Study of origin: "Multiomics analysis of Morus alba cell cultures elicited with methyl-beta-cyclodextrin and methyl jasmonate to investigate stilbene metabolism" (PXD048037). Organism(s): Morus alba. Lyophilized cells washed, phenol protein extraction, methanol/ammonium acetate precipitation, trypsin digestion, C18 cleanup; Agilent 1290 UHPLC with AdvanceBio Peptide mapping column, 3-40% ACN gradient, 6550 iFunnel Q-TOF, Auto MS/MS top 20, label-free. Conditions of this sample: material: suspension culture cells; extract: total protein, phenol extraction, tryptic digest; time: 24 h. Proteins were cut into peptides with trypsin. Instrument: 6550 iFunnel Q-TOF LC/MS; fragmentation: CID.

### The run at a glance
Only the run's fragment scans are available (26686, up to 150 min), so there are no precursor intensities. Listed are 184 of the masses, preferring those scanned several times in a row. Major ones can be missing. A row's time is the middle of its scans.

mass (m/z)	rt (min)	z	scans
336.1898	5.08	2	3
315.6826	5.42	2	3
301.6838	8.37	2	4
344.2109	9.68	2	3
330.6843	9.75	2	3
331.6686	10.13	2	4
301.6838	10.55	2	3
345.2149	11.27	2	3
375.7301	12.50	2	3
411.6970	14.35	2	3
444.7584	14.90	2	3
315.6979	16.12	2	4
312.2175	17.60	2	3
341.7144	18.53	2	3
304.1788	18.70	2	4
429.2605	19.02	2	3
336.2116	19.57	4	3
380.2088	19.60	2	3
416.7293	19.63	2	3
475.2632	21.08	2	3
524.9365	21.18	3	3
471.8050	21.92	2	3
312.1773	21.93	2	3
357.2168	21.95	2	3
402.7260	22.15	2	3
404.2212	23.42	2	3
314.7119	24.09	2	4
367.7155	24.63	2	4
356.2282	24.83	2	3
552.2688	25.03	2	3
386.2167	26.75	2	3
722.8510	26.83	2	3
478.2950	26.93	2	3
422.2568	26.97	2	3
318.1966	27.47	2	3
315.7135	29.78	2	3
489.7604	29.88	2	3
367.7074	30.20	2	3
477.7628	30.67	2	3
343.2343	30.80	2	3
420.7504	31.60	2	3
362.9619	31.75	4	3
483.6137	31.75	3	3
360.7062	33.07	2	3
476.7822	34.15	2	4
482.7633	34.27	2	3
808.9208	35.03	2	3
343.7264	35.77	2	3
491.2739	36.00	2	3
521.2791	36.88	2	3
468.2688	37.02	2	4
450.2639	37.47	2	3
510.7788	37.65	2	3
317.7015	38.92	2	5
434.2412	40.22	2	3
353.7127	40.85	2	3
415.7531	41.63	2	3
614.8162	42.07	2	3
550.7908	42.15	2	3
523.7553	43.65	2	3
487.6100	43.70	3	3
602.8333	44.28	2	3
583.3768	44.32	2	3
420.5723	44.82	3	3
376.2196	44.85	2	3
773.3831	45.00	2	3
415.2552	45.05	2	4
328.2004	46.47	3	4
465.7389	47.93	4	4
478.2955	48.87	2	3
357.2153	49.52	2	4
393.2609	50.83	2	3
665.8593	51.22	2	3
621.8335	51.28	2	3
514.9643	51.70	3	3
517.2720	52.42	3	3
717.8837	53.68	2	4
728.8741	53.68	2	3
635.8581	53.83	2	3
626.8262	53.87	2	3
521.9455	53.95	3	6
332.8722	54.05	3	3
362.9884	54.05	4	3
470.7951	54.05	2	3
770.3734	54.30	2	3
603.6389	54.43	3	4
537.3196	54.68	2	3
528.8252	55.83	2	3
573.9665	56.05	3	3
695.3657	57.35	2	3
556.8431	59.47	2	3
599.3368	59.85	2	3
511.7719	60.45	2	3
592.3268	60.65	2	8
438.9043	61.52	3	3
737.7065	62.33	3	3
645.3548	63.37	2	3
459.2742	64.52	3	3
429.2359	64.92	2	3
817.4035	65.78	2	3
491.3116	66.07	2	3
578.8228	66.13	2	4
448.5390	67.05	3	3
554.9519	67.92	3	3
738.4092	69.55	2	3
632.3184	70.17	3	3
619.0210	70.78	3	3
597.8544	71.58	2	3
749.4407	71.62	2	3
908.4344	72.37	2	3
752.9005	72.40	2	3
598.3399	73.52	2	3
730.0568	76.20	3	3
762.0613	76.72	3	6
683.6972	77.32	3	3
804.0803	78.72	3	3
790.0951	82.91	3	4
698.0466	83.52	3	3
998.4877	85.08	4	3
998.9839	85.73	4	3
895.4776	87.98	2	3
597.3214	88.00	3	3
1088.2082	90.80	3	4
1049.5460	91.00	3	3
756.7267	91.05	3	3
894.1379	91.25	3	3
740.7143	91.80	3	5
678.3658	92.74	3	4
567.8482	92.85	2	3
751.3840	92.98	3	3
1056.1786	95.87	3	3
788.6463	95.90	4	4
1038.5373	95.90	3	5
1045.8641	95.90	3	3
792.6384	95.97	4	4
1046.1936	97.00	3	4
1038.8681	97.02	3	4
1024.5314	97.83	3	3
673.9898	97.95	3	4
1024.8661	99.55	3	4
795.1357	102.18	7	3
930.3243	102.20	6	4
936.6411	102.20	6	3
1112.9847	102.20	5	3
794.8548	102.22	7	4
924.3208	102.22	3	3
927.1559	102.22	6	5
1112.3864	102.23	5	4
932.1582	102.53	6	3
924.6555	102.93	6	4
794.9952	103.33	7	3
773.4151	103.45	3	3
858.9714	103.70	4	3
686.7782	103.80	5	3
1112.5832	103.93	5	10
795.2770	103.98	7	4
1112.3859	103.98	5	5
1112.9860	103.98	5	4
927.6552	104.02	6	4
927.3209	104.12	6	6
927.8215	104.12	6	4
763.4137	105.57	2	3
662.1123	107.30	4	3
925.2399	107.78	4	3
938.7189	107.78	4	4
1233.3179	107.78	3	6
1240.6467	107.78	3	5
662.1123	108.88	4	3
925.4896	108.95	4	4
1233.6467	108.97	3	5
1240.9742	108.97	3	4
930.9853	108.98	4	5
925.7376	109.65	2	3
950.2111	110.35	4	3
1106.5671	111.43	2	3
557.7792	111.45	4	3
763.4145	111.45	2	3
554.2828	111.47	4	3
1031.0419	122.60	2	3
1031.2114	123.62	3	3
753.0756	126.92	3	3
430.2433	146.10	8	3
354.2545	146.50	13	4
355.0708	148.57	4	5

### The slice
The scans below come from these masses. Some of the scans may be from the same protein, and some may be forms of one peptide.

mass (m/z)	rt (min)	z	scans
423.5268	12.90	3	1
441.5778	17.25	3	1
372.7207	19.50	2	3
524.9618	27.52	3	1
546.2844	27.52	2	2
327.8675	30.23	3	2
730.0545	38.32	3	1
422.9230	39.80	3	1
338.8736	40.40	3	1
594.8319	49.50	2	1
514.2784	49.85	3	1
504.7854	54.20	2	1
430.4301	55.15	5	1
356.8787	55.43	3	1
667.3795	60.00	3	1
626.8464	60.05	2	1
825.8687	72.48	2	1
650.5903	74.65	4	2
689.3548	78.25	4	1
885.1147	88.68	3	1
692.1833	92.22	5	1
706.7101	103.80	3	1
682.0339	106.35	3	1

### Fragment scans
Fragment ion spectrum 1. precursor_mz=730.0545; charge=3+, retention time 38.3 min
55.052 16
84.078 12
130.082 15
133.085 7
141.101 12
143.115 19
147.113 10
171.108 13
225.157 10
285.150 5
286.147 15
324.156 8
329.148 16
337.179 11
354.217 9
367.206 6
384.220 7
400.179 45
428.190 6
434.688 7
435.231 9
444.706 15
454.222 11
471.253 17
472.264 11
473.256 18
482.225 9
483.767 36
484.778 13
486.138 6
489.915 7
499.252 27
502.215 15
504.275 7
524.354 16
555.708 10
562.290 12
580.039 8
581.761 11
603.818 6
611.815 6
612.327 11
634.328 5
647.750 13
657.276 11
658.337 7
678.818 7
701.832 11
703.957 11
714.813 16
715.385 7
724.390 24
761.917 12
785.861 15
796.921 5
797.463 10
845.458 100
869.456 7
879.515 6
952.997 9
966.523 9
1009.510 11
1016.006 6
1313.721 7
Possible identities:
#1 AVNDVPASKPTAAPPQPVDVSK 0.90
Marked peaks:
143.115	a2
147.113	y1
285.150	b3
384.220	internal PASK
400.179	b4
435.231	y8^2
471.253	a5
482.225	b5-NH3
483.767	y9^2
499.252	b5
611.815	b13^2
724.390	parent-NH3^3
796.921	y16^2
845.458	y17^2
869.456	y8
966.523	y9
1009.510	y20^2

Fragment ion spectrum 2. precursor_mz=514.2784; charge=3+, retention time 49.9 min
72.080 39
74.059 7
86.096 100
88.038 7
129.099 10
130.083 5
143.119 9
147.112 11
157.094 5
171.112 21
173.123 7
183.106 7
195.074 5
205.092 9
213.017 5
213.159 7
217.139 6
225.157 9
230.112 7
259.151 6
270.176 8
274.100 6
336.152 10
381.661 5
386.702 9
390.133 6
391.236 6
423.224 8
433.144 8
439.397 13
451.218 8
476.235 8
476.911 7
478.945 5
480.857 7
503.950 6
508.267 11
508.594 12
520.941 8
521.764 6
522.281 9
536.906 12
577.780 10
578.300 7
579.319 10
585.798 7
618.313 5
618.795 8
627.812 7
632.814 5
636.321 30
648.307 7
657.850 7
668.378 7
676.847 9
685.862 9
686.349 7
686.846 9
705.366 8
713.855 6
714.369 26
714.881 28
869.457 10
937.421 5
Possible identities:
#1 LGVTQC(cam)TIAHALEK 0.99
Marked peaks:
72.080	imm. V
74.059	y1^2
86.096	imm. L/I
143.119	a2
147.112	y1
171.112	b2
230.112	internal TQ
270.176	b3
391.236	y7^2
508.267	parent-H2O^3
508.594	parent-NH3^3
521.764	y9^2
579.319	y5-H2O
585.798	y10^2
627.812	y11-NH3^2
636.321	y11^2
668.378	y6
676.847	y12-H2O^2
685.862	y12^2
705.366	y13-H2O^2
714.369	y13^2

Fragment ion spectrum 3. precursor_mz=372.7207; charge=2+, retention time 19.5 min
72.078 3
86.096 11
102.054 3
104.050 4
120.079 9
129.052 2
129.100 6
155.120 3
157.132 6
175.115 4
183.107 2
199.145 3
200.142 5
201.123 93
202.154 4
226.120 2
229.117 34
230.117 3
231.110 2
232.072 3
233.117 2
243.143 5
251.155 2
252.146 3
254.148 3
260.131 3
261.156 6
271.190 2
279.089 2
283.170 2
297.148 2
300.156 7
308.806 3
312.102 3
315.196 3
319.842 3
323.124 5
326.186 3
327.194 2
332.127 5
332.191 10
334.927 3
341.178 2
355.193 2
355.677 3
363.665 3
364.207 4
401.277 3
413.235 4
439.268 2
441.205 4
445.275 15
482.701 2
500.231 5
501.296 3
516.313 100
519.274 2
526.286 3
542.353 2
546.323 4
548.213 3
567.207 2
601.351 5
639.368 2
Possible identities:
#1 DIALANK 0.70
Marked peaks:
86.096	imm. L/I
201.123	a2
229.117	b2
243.143	y2-H2O
261.156	y2
300.156	b3
332.191	y3
364.207	parent-NH3^2
413.235	b4
445.275	y4
516.313	y5

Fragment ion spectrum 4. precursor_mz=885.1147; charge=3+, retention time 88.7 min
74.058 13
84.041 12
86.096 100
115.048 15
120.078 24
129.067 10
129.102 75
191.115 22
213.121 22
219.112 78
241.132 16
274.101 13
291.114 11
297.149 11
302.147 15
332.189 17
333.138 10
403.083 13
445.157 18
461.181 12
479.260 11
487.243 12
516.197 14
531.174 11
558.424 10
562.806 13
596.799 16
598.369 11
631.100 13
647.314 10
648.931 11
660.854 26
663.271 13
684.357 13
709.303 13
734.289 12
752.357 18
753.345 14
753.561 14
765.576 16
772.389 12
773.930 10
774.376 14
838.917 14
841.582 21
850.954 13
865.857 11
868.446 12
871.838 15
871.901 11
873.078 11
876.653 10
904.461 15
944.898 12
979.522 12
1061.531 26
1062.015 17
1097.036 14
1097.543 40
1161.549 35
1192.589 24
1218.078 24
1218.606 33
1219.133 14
Possible identities:
#1 AFIEADEAEMLLKPLTEPGNSYSK 0.90
Marked peaks:
86.096	imm. L/I
120.078	imm. F
129.102	y1-H2O
191.115	a2
219.112	b2
445.157	internal EADE
596.799	y11^2
647.314	b6
660.854	y12^2
752.357	y7
773.930	y14^2
1061.531	y19^2
1097.036	y20^2
1161.549	y21^2
1192.589	y11

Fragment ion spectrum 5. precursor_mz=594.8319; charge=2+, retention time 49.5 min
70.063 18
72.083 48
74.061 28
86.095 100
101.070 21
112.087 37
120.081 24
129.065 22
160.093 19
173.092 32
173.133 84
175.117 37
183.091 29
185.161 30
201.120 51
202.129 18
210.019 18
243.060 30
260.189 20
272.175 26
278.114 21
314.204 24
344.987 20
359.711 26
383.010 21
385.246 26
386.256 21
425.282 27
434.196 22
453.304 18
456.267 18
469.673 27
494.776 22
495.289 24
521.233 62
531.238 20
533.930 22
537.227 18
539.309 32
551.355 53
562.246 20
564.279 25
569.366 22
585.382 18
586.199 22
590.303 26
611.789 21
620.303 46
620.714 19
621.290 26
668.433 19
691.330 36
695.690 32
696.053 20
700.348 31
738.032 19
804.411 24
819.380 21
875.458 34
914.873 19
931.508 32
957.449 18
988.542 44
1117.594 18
Possible identities:
#1 TVLALAVSSDGR 0.98
Marked peaks:
72.083	imm. V
74.061	a1
86.095	imm. L/I
112.087	imm. R-NH3
175.117	y1
201.120	b2
314.204	b3
385.246	b4
434.196	y4
494.776	y10^2
521.233	y5
551.355	b6-H2O
569.366	b6
620.303	y6
668.433	b7
691.330	y7
804.411	y8
875.458	y9
988.542	y10

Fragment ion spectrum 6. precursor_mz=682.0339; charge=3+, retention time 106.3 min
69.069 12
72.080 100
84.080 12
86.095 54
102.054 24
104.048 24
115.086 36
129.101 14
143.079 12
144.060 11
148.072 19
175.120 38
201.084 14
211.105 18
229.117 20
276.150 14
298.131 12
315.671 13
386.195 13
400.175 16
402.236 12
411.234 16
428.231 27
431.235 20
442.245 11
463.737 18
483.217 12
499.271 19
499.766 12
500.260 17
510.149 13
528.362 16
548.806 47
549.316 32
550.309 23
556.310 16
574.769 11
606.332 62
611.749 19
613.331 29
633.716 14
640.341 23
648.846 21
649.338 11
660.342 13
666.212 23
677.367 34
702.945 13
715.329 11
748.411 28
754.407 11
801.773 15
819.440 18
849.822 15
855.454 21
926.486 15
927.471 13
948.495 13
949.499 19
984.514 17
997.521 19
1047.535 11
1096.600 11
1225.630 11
Possible identities:
#1 ISNQLGLEAAVEAAAGFLNR 0.99
Marked peaks:
72.080	imm. V
86.095	imm. L/I
102.054	imm. E
175.120	y1
549.316	y4
556.310	b5
606.332	y5
613.331	b6
660.342	y6-NH3
677.367	y6
748.411	y7
819.440	y8
855.454	b8
926.486	b9
948.495	y9
997.521	b10
1096.600	b11
1225.630	b12

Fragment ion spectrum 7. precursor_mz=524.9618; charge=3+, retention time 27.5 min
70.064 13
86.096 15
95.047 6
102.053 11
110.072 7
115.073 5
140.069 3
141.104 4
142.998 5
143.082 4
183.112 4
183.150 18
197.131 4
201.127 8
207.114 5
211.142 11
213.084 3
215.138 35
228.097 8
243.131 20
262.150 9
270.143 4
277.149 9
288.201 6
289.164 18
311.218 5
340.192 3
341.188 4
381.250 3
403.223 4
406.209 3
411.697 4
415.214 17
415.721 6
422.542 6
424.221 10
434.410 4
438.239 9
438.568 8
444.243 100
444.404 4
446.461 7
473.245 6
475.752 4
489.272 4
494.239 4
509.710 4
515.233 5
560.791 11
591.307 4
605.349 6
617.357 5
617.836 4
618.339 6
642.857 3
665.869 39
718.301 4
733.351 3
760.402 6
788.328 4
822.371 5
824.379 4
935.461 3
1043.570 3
Possible identities:
#1 LEPLVAKPHSPDNR 0.85
Marked peaks:
70.064	imm. P
86.096	imm. L/I
110.072	imm. H
215.138	a2
243.131	b2
289.164	y2
340.192	b3
381.250	internal PLVA
411.697	y7^2
475.752	y8^2
560.791	y10^2
642.857	b12^2
665.869	y12^2
822.371	y7

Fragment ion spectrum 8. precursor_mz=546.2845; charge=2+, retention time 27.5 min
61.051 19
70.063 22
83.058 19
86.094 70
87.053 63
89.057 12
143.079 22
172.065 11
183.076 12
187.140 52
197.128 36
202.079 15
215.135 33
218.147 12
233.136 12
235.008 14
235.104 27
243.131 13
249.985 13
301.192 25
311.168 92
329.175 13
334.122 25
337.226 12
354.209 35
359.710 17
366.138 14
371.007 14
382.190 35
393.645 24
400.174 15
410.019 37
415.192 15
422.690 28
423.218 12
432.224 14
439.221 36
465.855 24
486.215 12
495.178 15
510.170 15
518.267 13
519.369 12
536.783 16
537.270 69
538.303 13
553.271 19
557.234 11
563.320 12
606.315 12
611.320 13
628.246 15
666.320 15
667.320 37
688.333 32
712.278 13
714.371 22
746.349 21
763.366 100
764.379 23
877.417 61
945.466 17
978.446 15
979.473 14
Possible identities:
#1 LTNPSFQER 0.90
Marked peaks:
70.063	imm. P
86.094	imm. L/I
197.128	b2-H2O
301.192	a3
311.168	b3-H2O
382.190	y6^2
415.192	y3-NH3
432.224	y3
537.270	parent-H2O^2
666.320	y5
746.349	y6-NH3
763.366	y6
877.417	y7
978.446	y8

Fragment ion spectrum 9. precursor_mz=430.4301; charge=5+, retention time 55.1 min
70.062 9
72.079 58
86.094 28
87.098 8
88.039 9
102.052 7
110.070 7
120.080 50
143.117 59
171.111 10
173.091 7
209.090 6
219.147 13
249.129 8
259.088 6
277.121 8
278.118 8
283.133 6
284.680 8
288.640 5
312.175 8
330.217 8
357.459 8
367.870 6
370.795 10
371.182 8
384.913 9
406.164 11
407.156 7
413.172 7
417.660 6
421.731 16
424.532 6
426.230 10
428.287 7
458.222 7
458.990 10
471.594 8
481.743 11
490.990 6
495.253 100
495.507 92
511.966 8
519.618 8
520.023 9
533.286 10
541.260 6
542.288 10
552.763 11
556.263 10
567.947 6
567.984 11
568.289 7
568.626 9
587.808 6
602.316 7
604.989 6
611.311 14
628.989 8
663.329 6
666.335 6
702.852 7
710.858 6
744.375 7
Possible identities:
#1 AVFEELKETPHVVELDHR 0.60
Marked peaks:
70.062	imm. P
72.079	imm. V
86.094	imm. L/I
88.039	imm. D
110.070	imm. H
120.080	imm. F
143.117	a2
171.111	b2
312.175	y2
367.870	y9^3
406.164	internal FEE
542.288	y9-H2O^2
666.335	y11^2

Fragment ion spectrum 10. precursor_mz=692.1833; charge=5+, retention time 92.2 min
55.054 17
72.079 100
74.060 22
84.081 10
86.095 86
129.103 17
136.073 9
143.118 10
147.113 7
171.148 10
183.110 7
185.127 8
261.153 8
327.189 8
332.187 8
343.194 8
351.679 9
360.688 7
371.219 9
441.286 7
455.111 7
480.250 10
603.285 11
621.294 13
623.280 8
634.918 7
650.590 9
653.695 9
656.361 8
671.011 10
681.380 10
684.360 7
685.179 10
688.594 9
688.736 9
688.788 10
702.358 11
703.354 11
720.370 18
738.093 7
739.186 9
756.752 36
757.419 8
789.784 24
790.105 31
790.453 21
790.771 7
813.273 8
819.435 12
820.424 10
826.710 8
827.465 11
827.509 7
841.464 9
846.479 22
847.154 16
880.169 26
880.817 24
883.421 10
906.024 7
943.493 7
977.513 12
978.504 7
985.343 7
Possible identities:
#1 HPDAVTVVTGIVGC(cam)AGLKPTVAAIEAGKDIALANK 0.90
Marked peaks:
72.079	imm. V
74.060	y1^2
84.081	imm. K-NH3
86.095	imm. L/I
129.103	y1-H2O
147.113	y1
185.127	internal AI
261.153	y2
332.187	y3
351.679	b7-H2O^2
360.688	b7^2
480.250	b10-H2O^2
603.285	b6-H2O
621.294	b6
688.594	parent-H2O^5
688.788	parent-NH3^5
702.358	b7-H2O
720.370	b7
756.752	y23^3
789.784	y24^3
819.435	b8
827.465	y25^3
841.464	y17^2
846.479	y26^3
880.169	y27^3
943.493	b29^3
977.513	b10
978.504	b20-H2O^2

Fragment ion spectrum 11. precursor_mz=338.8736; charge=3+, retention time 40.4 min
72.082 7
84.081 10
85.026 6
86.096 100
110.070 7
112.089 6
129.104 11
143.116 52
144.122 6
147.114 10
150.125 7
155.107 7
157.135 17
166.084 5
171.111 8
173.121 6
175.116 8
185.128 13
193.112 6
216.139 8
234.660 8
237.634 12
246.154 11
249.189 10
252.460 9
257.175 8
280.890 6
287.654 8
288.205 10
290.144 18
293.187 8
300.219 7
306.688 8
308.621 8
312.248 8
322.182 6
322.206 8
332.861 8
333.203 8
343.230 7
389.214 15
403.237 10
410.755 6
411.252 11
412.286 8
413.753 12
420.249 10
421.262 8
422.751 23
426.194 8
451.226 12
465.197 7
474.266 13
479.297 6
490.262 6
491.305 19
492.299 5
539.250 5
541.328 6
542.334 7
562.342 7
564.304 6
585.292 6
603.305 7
Possible identities:
#1 GLKLEADLR 0.90
Marked peaks:
84.081	imm. K-NH3
86.096	imm. L/I
143.116	a2
171.111	b2
175.116	y1
193.112	y3-H2O^2
237.634	y4^2
288.205	y2
306.688	b6^2
332.861	parent-H2O^3
403.237	y3
412.286	b4
422.751	y7^2
474.266	y4
479.297	y8^2
541.328	b5
585.292	y5-H2O
603.305	y5

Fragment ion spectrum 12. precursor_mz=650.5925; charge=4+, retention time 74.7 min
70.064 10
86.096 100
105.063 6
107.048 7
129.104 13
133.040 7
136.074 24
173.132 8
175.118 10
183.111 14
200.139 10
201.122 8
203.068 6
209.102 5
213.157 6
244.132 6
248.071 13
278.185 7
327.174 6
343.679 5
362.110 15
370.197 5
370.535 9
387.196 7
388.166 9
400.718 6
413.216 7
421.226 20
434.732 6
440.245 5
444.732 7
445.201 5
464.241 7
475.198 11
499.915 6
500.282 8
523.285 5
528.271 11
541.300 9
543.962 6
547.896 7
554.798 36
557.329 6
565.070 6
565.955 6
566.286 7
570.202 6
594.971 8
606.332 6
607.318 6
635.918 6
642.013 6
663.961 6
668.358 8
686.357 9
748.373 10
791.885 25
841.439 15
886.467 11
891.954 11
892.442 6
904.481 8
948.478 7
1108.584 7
Possible identities:
#1 ESKPVYISISC(cam)NLPGIPHPTFSR 0.99
Marked peaks:
70.064	imm. P
86.096	imm. L/I
136.074	imm. Y
175.118	y1
183.111	internal IS-H2O
201.122	internal IS
248.071	internal SC(cam)
343.679	b6-H2O^2
362.110	internal SC(cam)N
370.197	y10^3
388.166	internal C(cam)NL
400.718	b7-NH3^2
421.226	y7^2
475.198	internal ISC(cam)N
500.282	b9-H2O^2
523.285	b5-H2O
528.271	y14^3
541.300	b5
554.798	y10^2
565.955	y15^3
566.286	y15^3 M+1
594.971	y16^3
607.318	y5
668.358	y12^2
686.357	b6-H2O
748.373	y13^2
791.885	y14^2
841.439	y7
886.467	b8-H2O
891.954	y16^2
904.481	b8
948.478	y17^2
1108.584	y10

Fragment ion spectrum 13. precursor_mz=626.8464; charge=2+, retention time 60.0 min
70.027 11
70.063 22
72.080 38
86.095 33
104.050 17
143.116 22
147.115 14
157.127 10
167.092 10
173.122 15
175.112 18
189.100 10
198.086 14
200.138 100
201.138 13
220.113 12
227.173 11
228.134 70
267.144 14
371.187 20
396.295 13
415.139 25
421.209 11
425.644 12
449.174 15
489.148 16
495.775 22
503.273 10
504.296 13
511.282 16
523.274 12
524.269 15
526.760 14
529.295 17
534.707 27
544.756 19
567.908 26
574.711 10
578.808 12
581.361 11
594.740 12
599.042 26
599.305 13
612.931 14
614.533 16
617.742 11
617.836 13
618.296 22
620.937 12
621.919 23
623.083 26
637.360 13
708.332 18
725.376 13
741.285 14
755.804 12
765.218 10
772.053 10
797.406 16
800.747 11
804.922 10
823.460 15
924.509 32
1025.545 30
Possible identities:
#1 NLTTVSIFTEK 0.99
Marked peaks:
72.080	imm. V
86.095	imm. L/I
147.115	y1
200.138	a2
228.134	b2
511.282	b5-H2O
524.269	y4
529.295	b5
599.305	b6-NH3
617.836	parent-H2O^2
637.360	y5
823.460	y7
924.509	y8
1025.545	y9

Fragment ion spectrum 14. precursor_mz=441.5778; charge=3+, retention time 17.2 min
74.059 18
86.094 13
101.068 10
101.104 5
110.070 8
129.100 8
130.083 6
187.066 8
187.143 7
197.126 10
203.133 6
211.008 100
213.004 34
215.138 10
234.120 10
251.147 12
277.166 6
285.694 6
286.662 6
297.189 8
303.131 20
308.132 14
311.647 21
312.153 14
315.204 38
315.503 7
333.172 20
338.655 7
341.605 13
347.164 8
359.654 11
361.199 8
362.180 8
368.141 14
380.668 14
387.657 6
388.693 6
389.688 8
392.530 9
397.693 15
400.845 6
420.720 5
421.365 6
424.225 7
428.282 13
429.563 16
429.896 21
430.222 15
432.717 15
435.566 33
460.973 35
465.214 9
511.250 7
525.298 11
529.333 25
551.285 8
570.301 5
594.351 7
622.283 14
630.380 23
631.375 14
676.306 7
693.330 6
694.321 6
Possible identities:
#1 IHQQDATTIPAK 0.90
Marked peaks:
74.059	y1^2
86.094	imm. L/I
101.068	imm. Q
110.070	imm. H
129.100	y1-H2O
130.083	y1-NH3
251.147	b2
297.189	y3-H2O
303.131	b5-NH3^2
311.647	b5^2
315.204	y3
315.503	y9^3
338.655	b6-NH3^2
347.164	b6^2
361.199	b3-H2O
362.180	b3-NH3
388.693	b7-H2O^2
397.693	b7^2
428.282	y4
435.566	parent-H2O^3
529.333	y5
622.283	b5
630.380	y6
676.306	b6-NH3
693.330	b6

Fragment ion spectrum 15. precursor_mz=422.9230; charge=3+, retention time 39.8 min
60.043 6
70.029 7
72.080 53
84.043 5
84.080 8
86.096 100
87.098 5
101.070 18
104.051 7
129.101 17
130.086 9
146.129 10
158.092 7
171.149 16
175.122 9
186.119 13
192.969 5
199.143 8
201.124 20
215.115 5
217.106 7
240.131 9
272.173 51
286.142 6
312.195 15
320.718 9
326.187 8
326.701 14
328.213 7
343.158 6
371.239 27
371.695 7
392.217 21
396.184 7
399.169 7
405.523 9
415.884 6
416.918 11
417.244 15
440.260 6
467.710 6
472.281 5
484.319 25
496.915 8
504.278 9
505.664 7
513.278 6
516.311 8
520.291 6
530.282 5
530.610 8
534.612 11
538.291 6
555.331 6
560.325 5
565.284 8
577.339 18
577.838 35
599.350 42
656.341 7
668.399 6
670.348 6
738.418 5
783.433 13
Possible identities:
#1 IKQQGLDIVPR 0.99
Marked peaks:
72.080	imm. V
84.080	imm. K-NH3
86.096	imm. L/I
87.098	imm. L/I M+1
101.070	imm. Q
158.092	y1-NH3
175.122	y1
272.173	y2
286.142	internal GLD
371.239	y3
392.217	b7^2
416.918	parent-H2O^3
417.244	parent-NH3^3
440.260	y8-H2O^2
484.319	y4
504.278	y9-H2O^2
538.291	b5-NH3
555.331	b5
577.339	y10^2
599.350	y5
668.399	b6
783.433	b7

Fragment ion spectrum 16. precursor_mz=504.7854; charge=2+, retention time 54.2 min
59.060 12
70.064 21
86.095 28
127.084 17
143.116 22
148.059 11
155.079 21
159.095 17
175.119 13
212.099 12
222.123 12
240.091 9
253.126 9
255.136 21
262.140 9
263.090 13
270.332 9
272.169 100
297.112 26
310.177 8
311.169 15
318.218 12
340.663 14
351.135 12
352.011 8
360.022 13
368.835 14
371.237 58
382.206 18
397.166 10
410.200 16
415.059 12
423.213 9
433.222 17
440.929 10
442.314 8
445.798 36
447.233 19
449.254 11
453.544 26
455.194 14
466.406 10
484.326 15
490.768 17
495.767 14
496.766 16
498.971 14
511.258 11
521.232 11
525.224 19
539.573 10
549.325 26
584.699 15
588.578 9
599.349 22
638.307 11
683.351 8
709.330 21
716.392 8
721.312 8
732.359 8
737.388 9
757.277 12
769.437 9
Against scan 15, the neutral mass is about 258.19 Da lighter. Recurring here: scan 15's y1, y2, y3, y4 and y5. Shifted by that mass: scan 15's b6 to 410.200 (b4 here).
Possible identities:
#1 (pyro)-QQGLDIVPR 0.90
Marked peaks:
70.064	imm. P
86.095	imm. L/I
175.119	y1
212.099	a2
240.091	b2
272.169	y2
297.112	b3
371.237	y3
382.206	a4
410.200	b4
449.254	y8^2
484.326	y4
495.767	parent-H2O^2
525.224	b5
599.349	y5
638.307	b6
737.388	b7
769.437	y7

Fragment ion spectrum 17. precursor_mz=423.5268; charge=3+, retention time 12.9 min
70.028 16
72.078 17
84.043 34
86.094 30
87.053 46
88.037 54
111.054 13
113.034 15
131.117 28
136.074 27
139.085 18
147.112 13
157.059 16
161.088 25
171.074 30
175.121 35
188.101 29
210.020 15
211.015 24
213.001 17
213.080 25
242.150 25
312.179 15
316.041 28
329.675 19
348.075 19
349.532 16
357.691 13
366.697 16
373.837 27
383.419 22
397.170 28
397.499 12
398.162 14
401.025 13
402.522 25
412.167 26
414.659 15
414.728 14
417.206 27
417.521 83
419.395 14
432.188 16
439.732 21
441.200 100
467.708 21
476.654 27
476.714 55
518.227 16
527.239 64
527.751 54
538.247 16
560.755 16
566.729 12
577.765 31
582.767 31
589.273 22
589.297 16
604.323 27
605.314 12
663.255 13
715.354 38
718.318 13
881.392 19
Possible identities:
#1 NTTAYENYHR 0.99
Marked peaks:
84.043	imm. E-H2O
136.074	imm. Y
175.121	y1
188.101	a2
312.179	y2
417.521	parent-H2O^3
432.188	y6-H2O^2
441.200	y6^2
467.708	y7-H2O^2
476.714	y7^2
518.227	y8-H2O^2
527.239	y8^2
577.765	y9^2
589.273	y4
663.255	b6-NH3
718.318	y5
881.392	y6

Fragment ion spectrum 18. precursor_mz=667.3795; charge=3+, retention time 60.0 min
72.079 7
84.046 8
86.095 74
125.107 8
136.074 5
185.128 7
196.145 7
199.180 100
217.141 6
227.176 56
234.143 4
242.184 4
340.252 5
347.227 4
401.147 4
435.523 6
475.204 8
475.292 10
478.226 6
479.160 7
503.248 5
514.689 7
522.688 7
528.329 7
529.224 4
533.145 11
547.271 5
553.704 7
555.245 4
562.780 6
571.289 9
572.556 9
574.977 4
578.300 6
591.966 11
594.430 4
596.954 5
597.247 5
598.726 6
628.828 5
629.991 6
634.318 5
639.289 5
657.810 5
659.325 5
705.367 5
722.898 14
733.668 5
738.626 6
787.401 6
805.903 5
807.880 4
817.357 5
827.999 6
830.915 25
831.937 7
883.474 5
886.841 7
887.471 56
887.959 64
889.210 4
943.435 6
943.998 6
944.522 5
Possible identities:
#1 LILSEN(deam)KLKDEGAIQISK 0.20
#2 LILSENKLKDEGAIQ(deam)ISK 0.05
Localization is not certain.
Marked peaks, assuming the first:
86.095	imm. L/I
185.128	internal AI
199.180	a2
227.176	b2
234.143	y2
242.184	internal KL
340.252	b3
347.227	y3
475.292	y4
722.898	y13^2
887.471	y16^2

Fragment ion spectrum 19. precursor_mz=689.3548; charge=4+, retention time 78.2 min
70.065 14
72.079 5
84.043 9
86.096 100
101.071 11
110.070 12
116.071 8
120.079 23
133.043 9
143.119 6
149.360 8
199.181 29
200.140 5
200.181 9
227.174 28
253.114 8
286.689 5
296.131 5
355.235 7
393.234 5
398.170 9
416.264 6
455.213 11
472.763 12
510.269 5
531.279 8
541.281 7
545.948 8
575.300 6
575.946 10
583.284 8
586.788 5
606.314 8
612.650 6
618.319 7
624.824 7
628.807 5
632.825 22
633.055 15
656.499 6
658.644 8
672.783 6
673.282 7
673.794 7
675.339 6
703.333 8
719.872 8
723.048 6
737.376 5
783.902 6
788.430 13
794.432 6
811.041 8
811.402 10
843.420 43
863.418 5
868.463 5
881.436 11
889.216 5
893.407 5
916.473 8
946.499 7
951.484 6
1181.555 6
Possible identities:
#1 ILPADSEHSAIFQC(cam)IQGLSDGALRR 0.60
Marked peaks:
70.065	imm. P
84.043	imm. E-H2O
86.096	imm. L/I
101.071	imm. Q
110.070	imm. H
120.079	imm. F
133.043	imm. C(cam)
199.181	a2
227.174	b2
286.689	y5^2
472.763	y9^2
737.376	y13^2
843.420	y23^3
863.418	b8
946.499	y17^2

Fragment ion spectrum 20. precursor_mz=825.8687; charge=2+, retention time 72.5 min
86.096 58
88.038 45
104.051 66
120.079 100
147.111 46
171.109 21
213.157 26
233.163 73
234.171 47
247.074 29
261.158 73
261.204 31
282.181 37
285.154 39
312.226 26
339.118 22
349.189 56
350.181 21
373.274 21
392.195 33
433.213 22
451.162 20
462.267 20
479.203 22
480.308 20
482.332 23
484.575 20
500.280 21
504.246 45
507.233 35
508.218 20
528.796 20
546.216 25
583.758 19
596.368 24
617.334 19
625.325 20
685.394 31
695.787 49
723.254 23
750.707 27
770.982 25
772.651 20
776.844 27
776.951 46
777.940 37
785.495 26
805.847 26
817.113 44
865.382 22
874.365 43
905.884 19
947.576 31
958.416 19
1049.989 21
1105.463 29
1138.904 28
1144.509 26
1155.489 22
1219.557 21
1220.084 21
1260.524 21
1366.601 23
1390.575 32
Possible identities:
#1 FIMDGEMSDYIMAK 0.90
Marked peaks:
86.096	imm. L/I
88.038	imm. D
104.051	imm. M
120.079	imm. F
147.111	y1
233.163	a2
261.158	b2
349.189	y3
392.195	b3
462.267	y4
507.233	b4
695.787	y12^2
1144.509	y10
1390.575	y12

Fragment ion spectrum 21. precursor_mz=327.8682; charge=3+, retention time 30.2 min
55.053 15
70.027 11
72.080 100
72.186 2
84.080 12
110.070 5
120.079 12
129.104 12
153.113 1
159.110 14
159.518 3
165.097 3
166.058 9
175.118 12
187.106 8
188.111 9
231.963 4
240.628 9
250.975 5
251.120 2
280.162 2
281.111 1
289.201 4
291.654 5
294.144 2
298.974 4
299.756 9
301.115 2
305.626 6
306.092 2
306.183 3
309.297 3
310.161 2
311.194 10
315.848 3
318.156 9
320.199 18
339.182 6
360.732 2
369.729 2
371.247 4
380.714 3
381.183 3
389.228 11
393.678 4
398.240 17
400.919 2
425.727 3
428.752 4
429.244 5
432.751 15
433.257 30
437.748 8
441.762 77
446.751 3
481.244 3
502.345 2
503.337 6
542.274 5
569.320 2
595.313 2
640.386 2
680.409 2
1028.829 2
Possible identities:
#1 VSGVHTLLR 0.95
Marked peaks:
72.080	imm. V
110.070	imm. H
159.110	a2
175.118	y1
187.106	b2
240.628	b5^2
311.194	y5-H2O^2
320.199	y5^2
360.732	y6-H2O^2
369.729	y6^2
381.183	internal SGVH
398.240	y7^2
432.751	y8-H2O^2
433.257	y8-NH3^2
441.762	y8^2
502.345	y4

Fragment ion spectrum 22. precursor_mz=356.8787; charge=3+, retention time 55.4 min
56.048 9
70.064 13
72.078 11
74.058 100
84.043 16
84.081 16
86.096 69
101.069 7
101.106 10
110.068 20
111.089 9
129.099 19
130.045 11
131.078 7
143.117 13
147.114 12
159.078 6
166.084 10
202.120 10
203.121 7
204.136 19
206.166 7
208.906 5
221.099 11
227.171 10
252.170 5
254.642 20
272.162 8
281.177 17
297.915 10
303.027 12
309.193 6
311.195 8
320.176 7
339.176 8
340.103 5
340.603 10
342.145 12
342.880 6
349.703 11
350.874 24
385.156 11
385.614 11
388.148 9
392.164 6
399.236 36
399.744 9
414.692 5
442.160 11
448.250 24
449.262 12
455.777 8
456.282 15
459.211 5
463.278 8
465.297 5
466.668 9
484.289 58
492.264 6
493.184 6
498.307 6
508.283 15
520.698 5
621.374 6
Possible identities:
#1 TGIVHLPFGK 0.99
Marked peaks:
70.064	imm. P
84.081	imm. K-NH3
86.096	imm. L/I
101.106	imm. K
110.068	imm. H
147.114	y1
159.078	b2
204.136	y2
272.162	b3
281.177	y5^2
311.195	b6^2
349.703	y6^2
350.874	parent-H2O^3
399.236	y7^2
448.250	y4
455.777	y8^2
484.289	y9^2
508.283	b5
621.374	b6

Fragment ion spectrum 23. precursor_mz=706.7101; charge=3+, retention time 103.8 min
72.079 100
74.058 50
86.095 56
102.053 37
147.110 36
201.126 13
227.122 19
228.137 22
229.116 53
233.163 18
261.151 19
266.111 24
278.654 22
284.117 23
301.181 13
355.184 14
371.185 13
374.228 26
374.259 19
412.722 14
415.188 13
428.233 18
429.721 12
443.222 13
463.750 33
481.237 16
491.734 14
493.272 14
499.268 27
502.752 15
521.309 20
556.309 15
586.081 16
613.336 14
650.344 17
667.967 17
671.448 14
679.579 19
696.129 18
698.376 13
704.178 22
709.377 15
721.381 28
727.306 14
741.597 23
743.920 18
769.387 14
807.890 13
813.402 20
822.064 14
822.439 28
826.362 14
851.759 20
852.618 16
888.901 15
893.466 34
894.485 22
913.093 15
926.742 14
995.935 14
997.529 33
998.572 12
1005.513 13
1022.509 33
Possible identities:
#1 LSNQLGLEAAVEATAEFLNK 0.99
Marked peaks:
72.079	imm. V
86.095	imm. L/I
102.053	imm. E
201.126	b2
261.151	y2
443.222	b4
502.752	y9-H2O^2
521.309	y4
556.309	b5
613.336	b6
650.344	y5
709.377	b7-NH3
721.381	y6
822.439	y7
893.466	y8
997.529	b10
1022.509	y9

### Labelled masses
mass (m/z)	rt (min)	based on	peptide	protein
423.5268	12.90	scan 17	NTTAYENYHR	pyruvate decarboxylase (W9QRW2)
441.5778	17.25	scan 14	IHQQDATTIPAK	Aspartic proteinase nepenthesin-2 (W9S7C8)
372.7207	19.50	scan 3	DIALANK (uncertain)	DXR, if the peptide is right
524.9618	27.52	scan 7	LEPLVAKPHSPDNR	3-isopropylmalate dehydratase (W9RYX0)
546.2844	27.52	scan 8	LTNPSFQER	UBX domain-containing protein 1 (W9RP67)
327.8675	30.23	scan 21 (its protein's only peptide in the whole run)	VSGVHTLLR	Putative glutamine amidotransferase-like protein (W9SQ35) (rests on one peptide)
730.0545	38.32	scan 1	AVNDVPASKPTAAPPQPVDVSK	Protein SPIRAL1-like 1 (W9QNX4)
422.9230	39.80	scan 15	IKQQGLDIVPR	Sucrose synthase (W9S3U8)
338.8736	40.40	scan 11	GLKLEADLR	Protein FLX-like 3 (W9SJA0)
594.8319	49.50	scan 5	TVLALAVSSDGR	U3 small nucleolar RNA-interacting protein 2 (W9R7L4)
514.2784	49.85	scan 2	LGVTQC(cam)TIAHALEK	Sucrose synthase (W9S3U8)
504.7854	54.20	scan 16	(pyro)-QQGLDIVPR	Sucrose synthase (W9S3U8)
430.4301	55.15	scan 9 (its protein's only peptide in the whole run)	AVFEELKETPHVVELDHR (uncertain)	Glutaredoxin domain-containing protein (W9QHE7), if the peptide is right (rests on one peptide)
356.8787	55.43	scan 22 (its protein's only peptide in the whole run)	TGIVHLPFGK	Ribosomal protein (W9RKB9) (rests on one peptide)
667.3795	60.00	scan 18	LILSEN(deam)KLKDEGAIQISK (only a guess)	WPP domain-containing protein (W9RR90), if the peptide is right
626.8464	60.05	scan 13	NLTTVSIFTEK	WPP domain-containing protein (W9RR90)
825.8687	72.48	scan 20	FIMDGEMSDYIMAK	3-isopropylmalate dehydratase (W9RYX0)
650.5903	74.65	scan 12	ESKPVYISISC(cam)NLPGIPHPTFSR	pyruvate decarboxylase (W9QRW2)
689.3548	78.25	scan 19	ILPADSEHSAIFQC(cam)IQGLSDGALRR (uncertain)	DXR, if the peptide is right
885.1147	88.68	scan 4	AFIEADEAEMLLKPLTEPGNSYSK	WPP domain-containing protein (W9RR90)
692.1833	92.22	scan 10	HPDAVTVVTGIVGC(cam)AGLKPTVAAIEAGKDIALANK	DXR
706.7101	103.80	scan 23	LSNQLGLEAAVEATAEFLNK	pyruvate decarboxylase (W9QRW2)
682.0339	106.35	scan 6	ISNQLGLEAAVEAAAGFLNR	a variant or close relative of pyruvate decarboxylase (W9QRW2)

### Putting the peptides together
- Scans 2, 15 and 16: 3 peptides of Sucrose synthase (L484_019552, W9S3U8, Morus notabilis). These scans cover residues 321-331 and 427-440 of its 806 residues.
- Scans 4 and 13: 2 peptides of WPP domain-containing protein (L484_001000, W9RR90, Morus notabilis). These scans cover residues 35-45 and 132-155 of its 540 residues. Scan 18 may belong here too.
- Scans 6, 12, 17 and 23: 4 peptides of pyruvate decarboxylase (L484_012030, W9QRW2, Morus notabilis) or of its close relatives.
- Scans 7 and 20: 2 peptides of 3-isopropylmalate dehydratase (L484_011268, W9RYX0, Morus notabilis). These scans cover residues 239-252 and 373-386 of its 546 residues.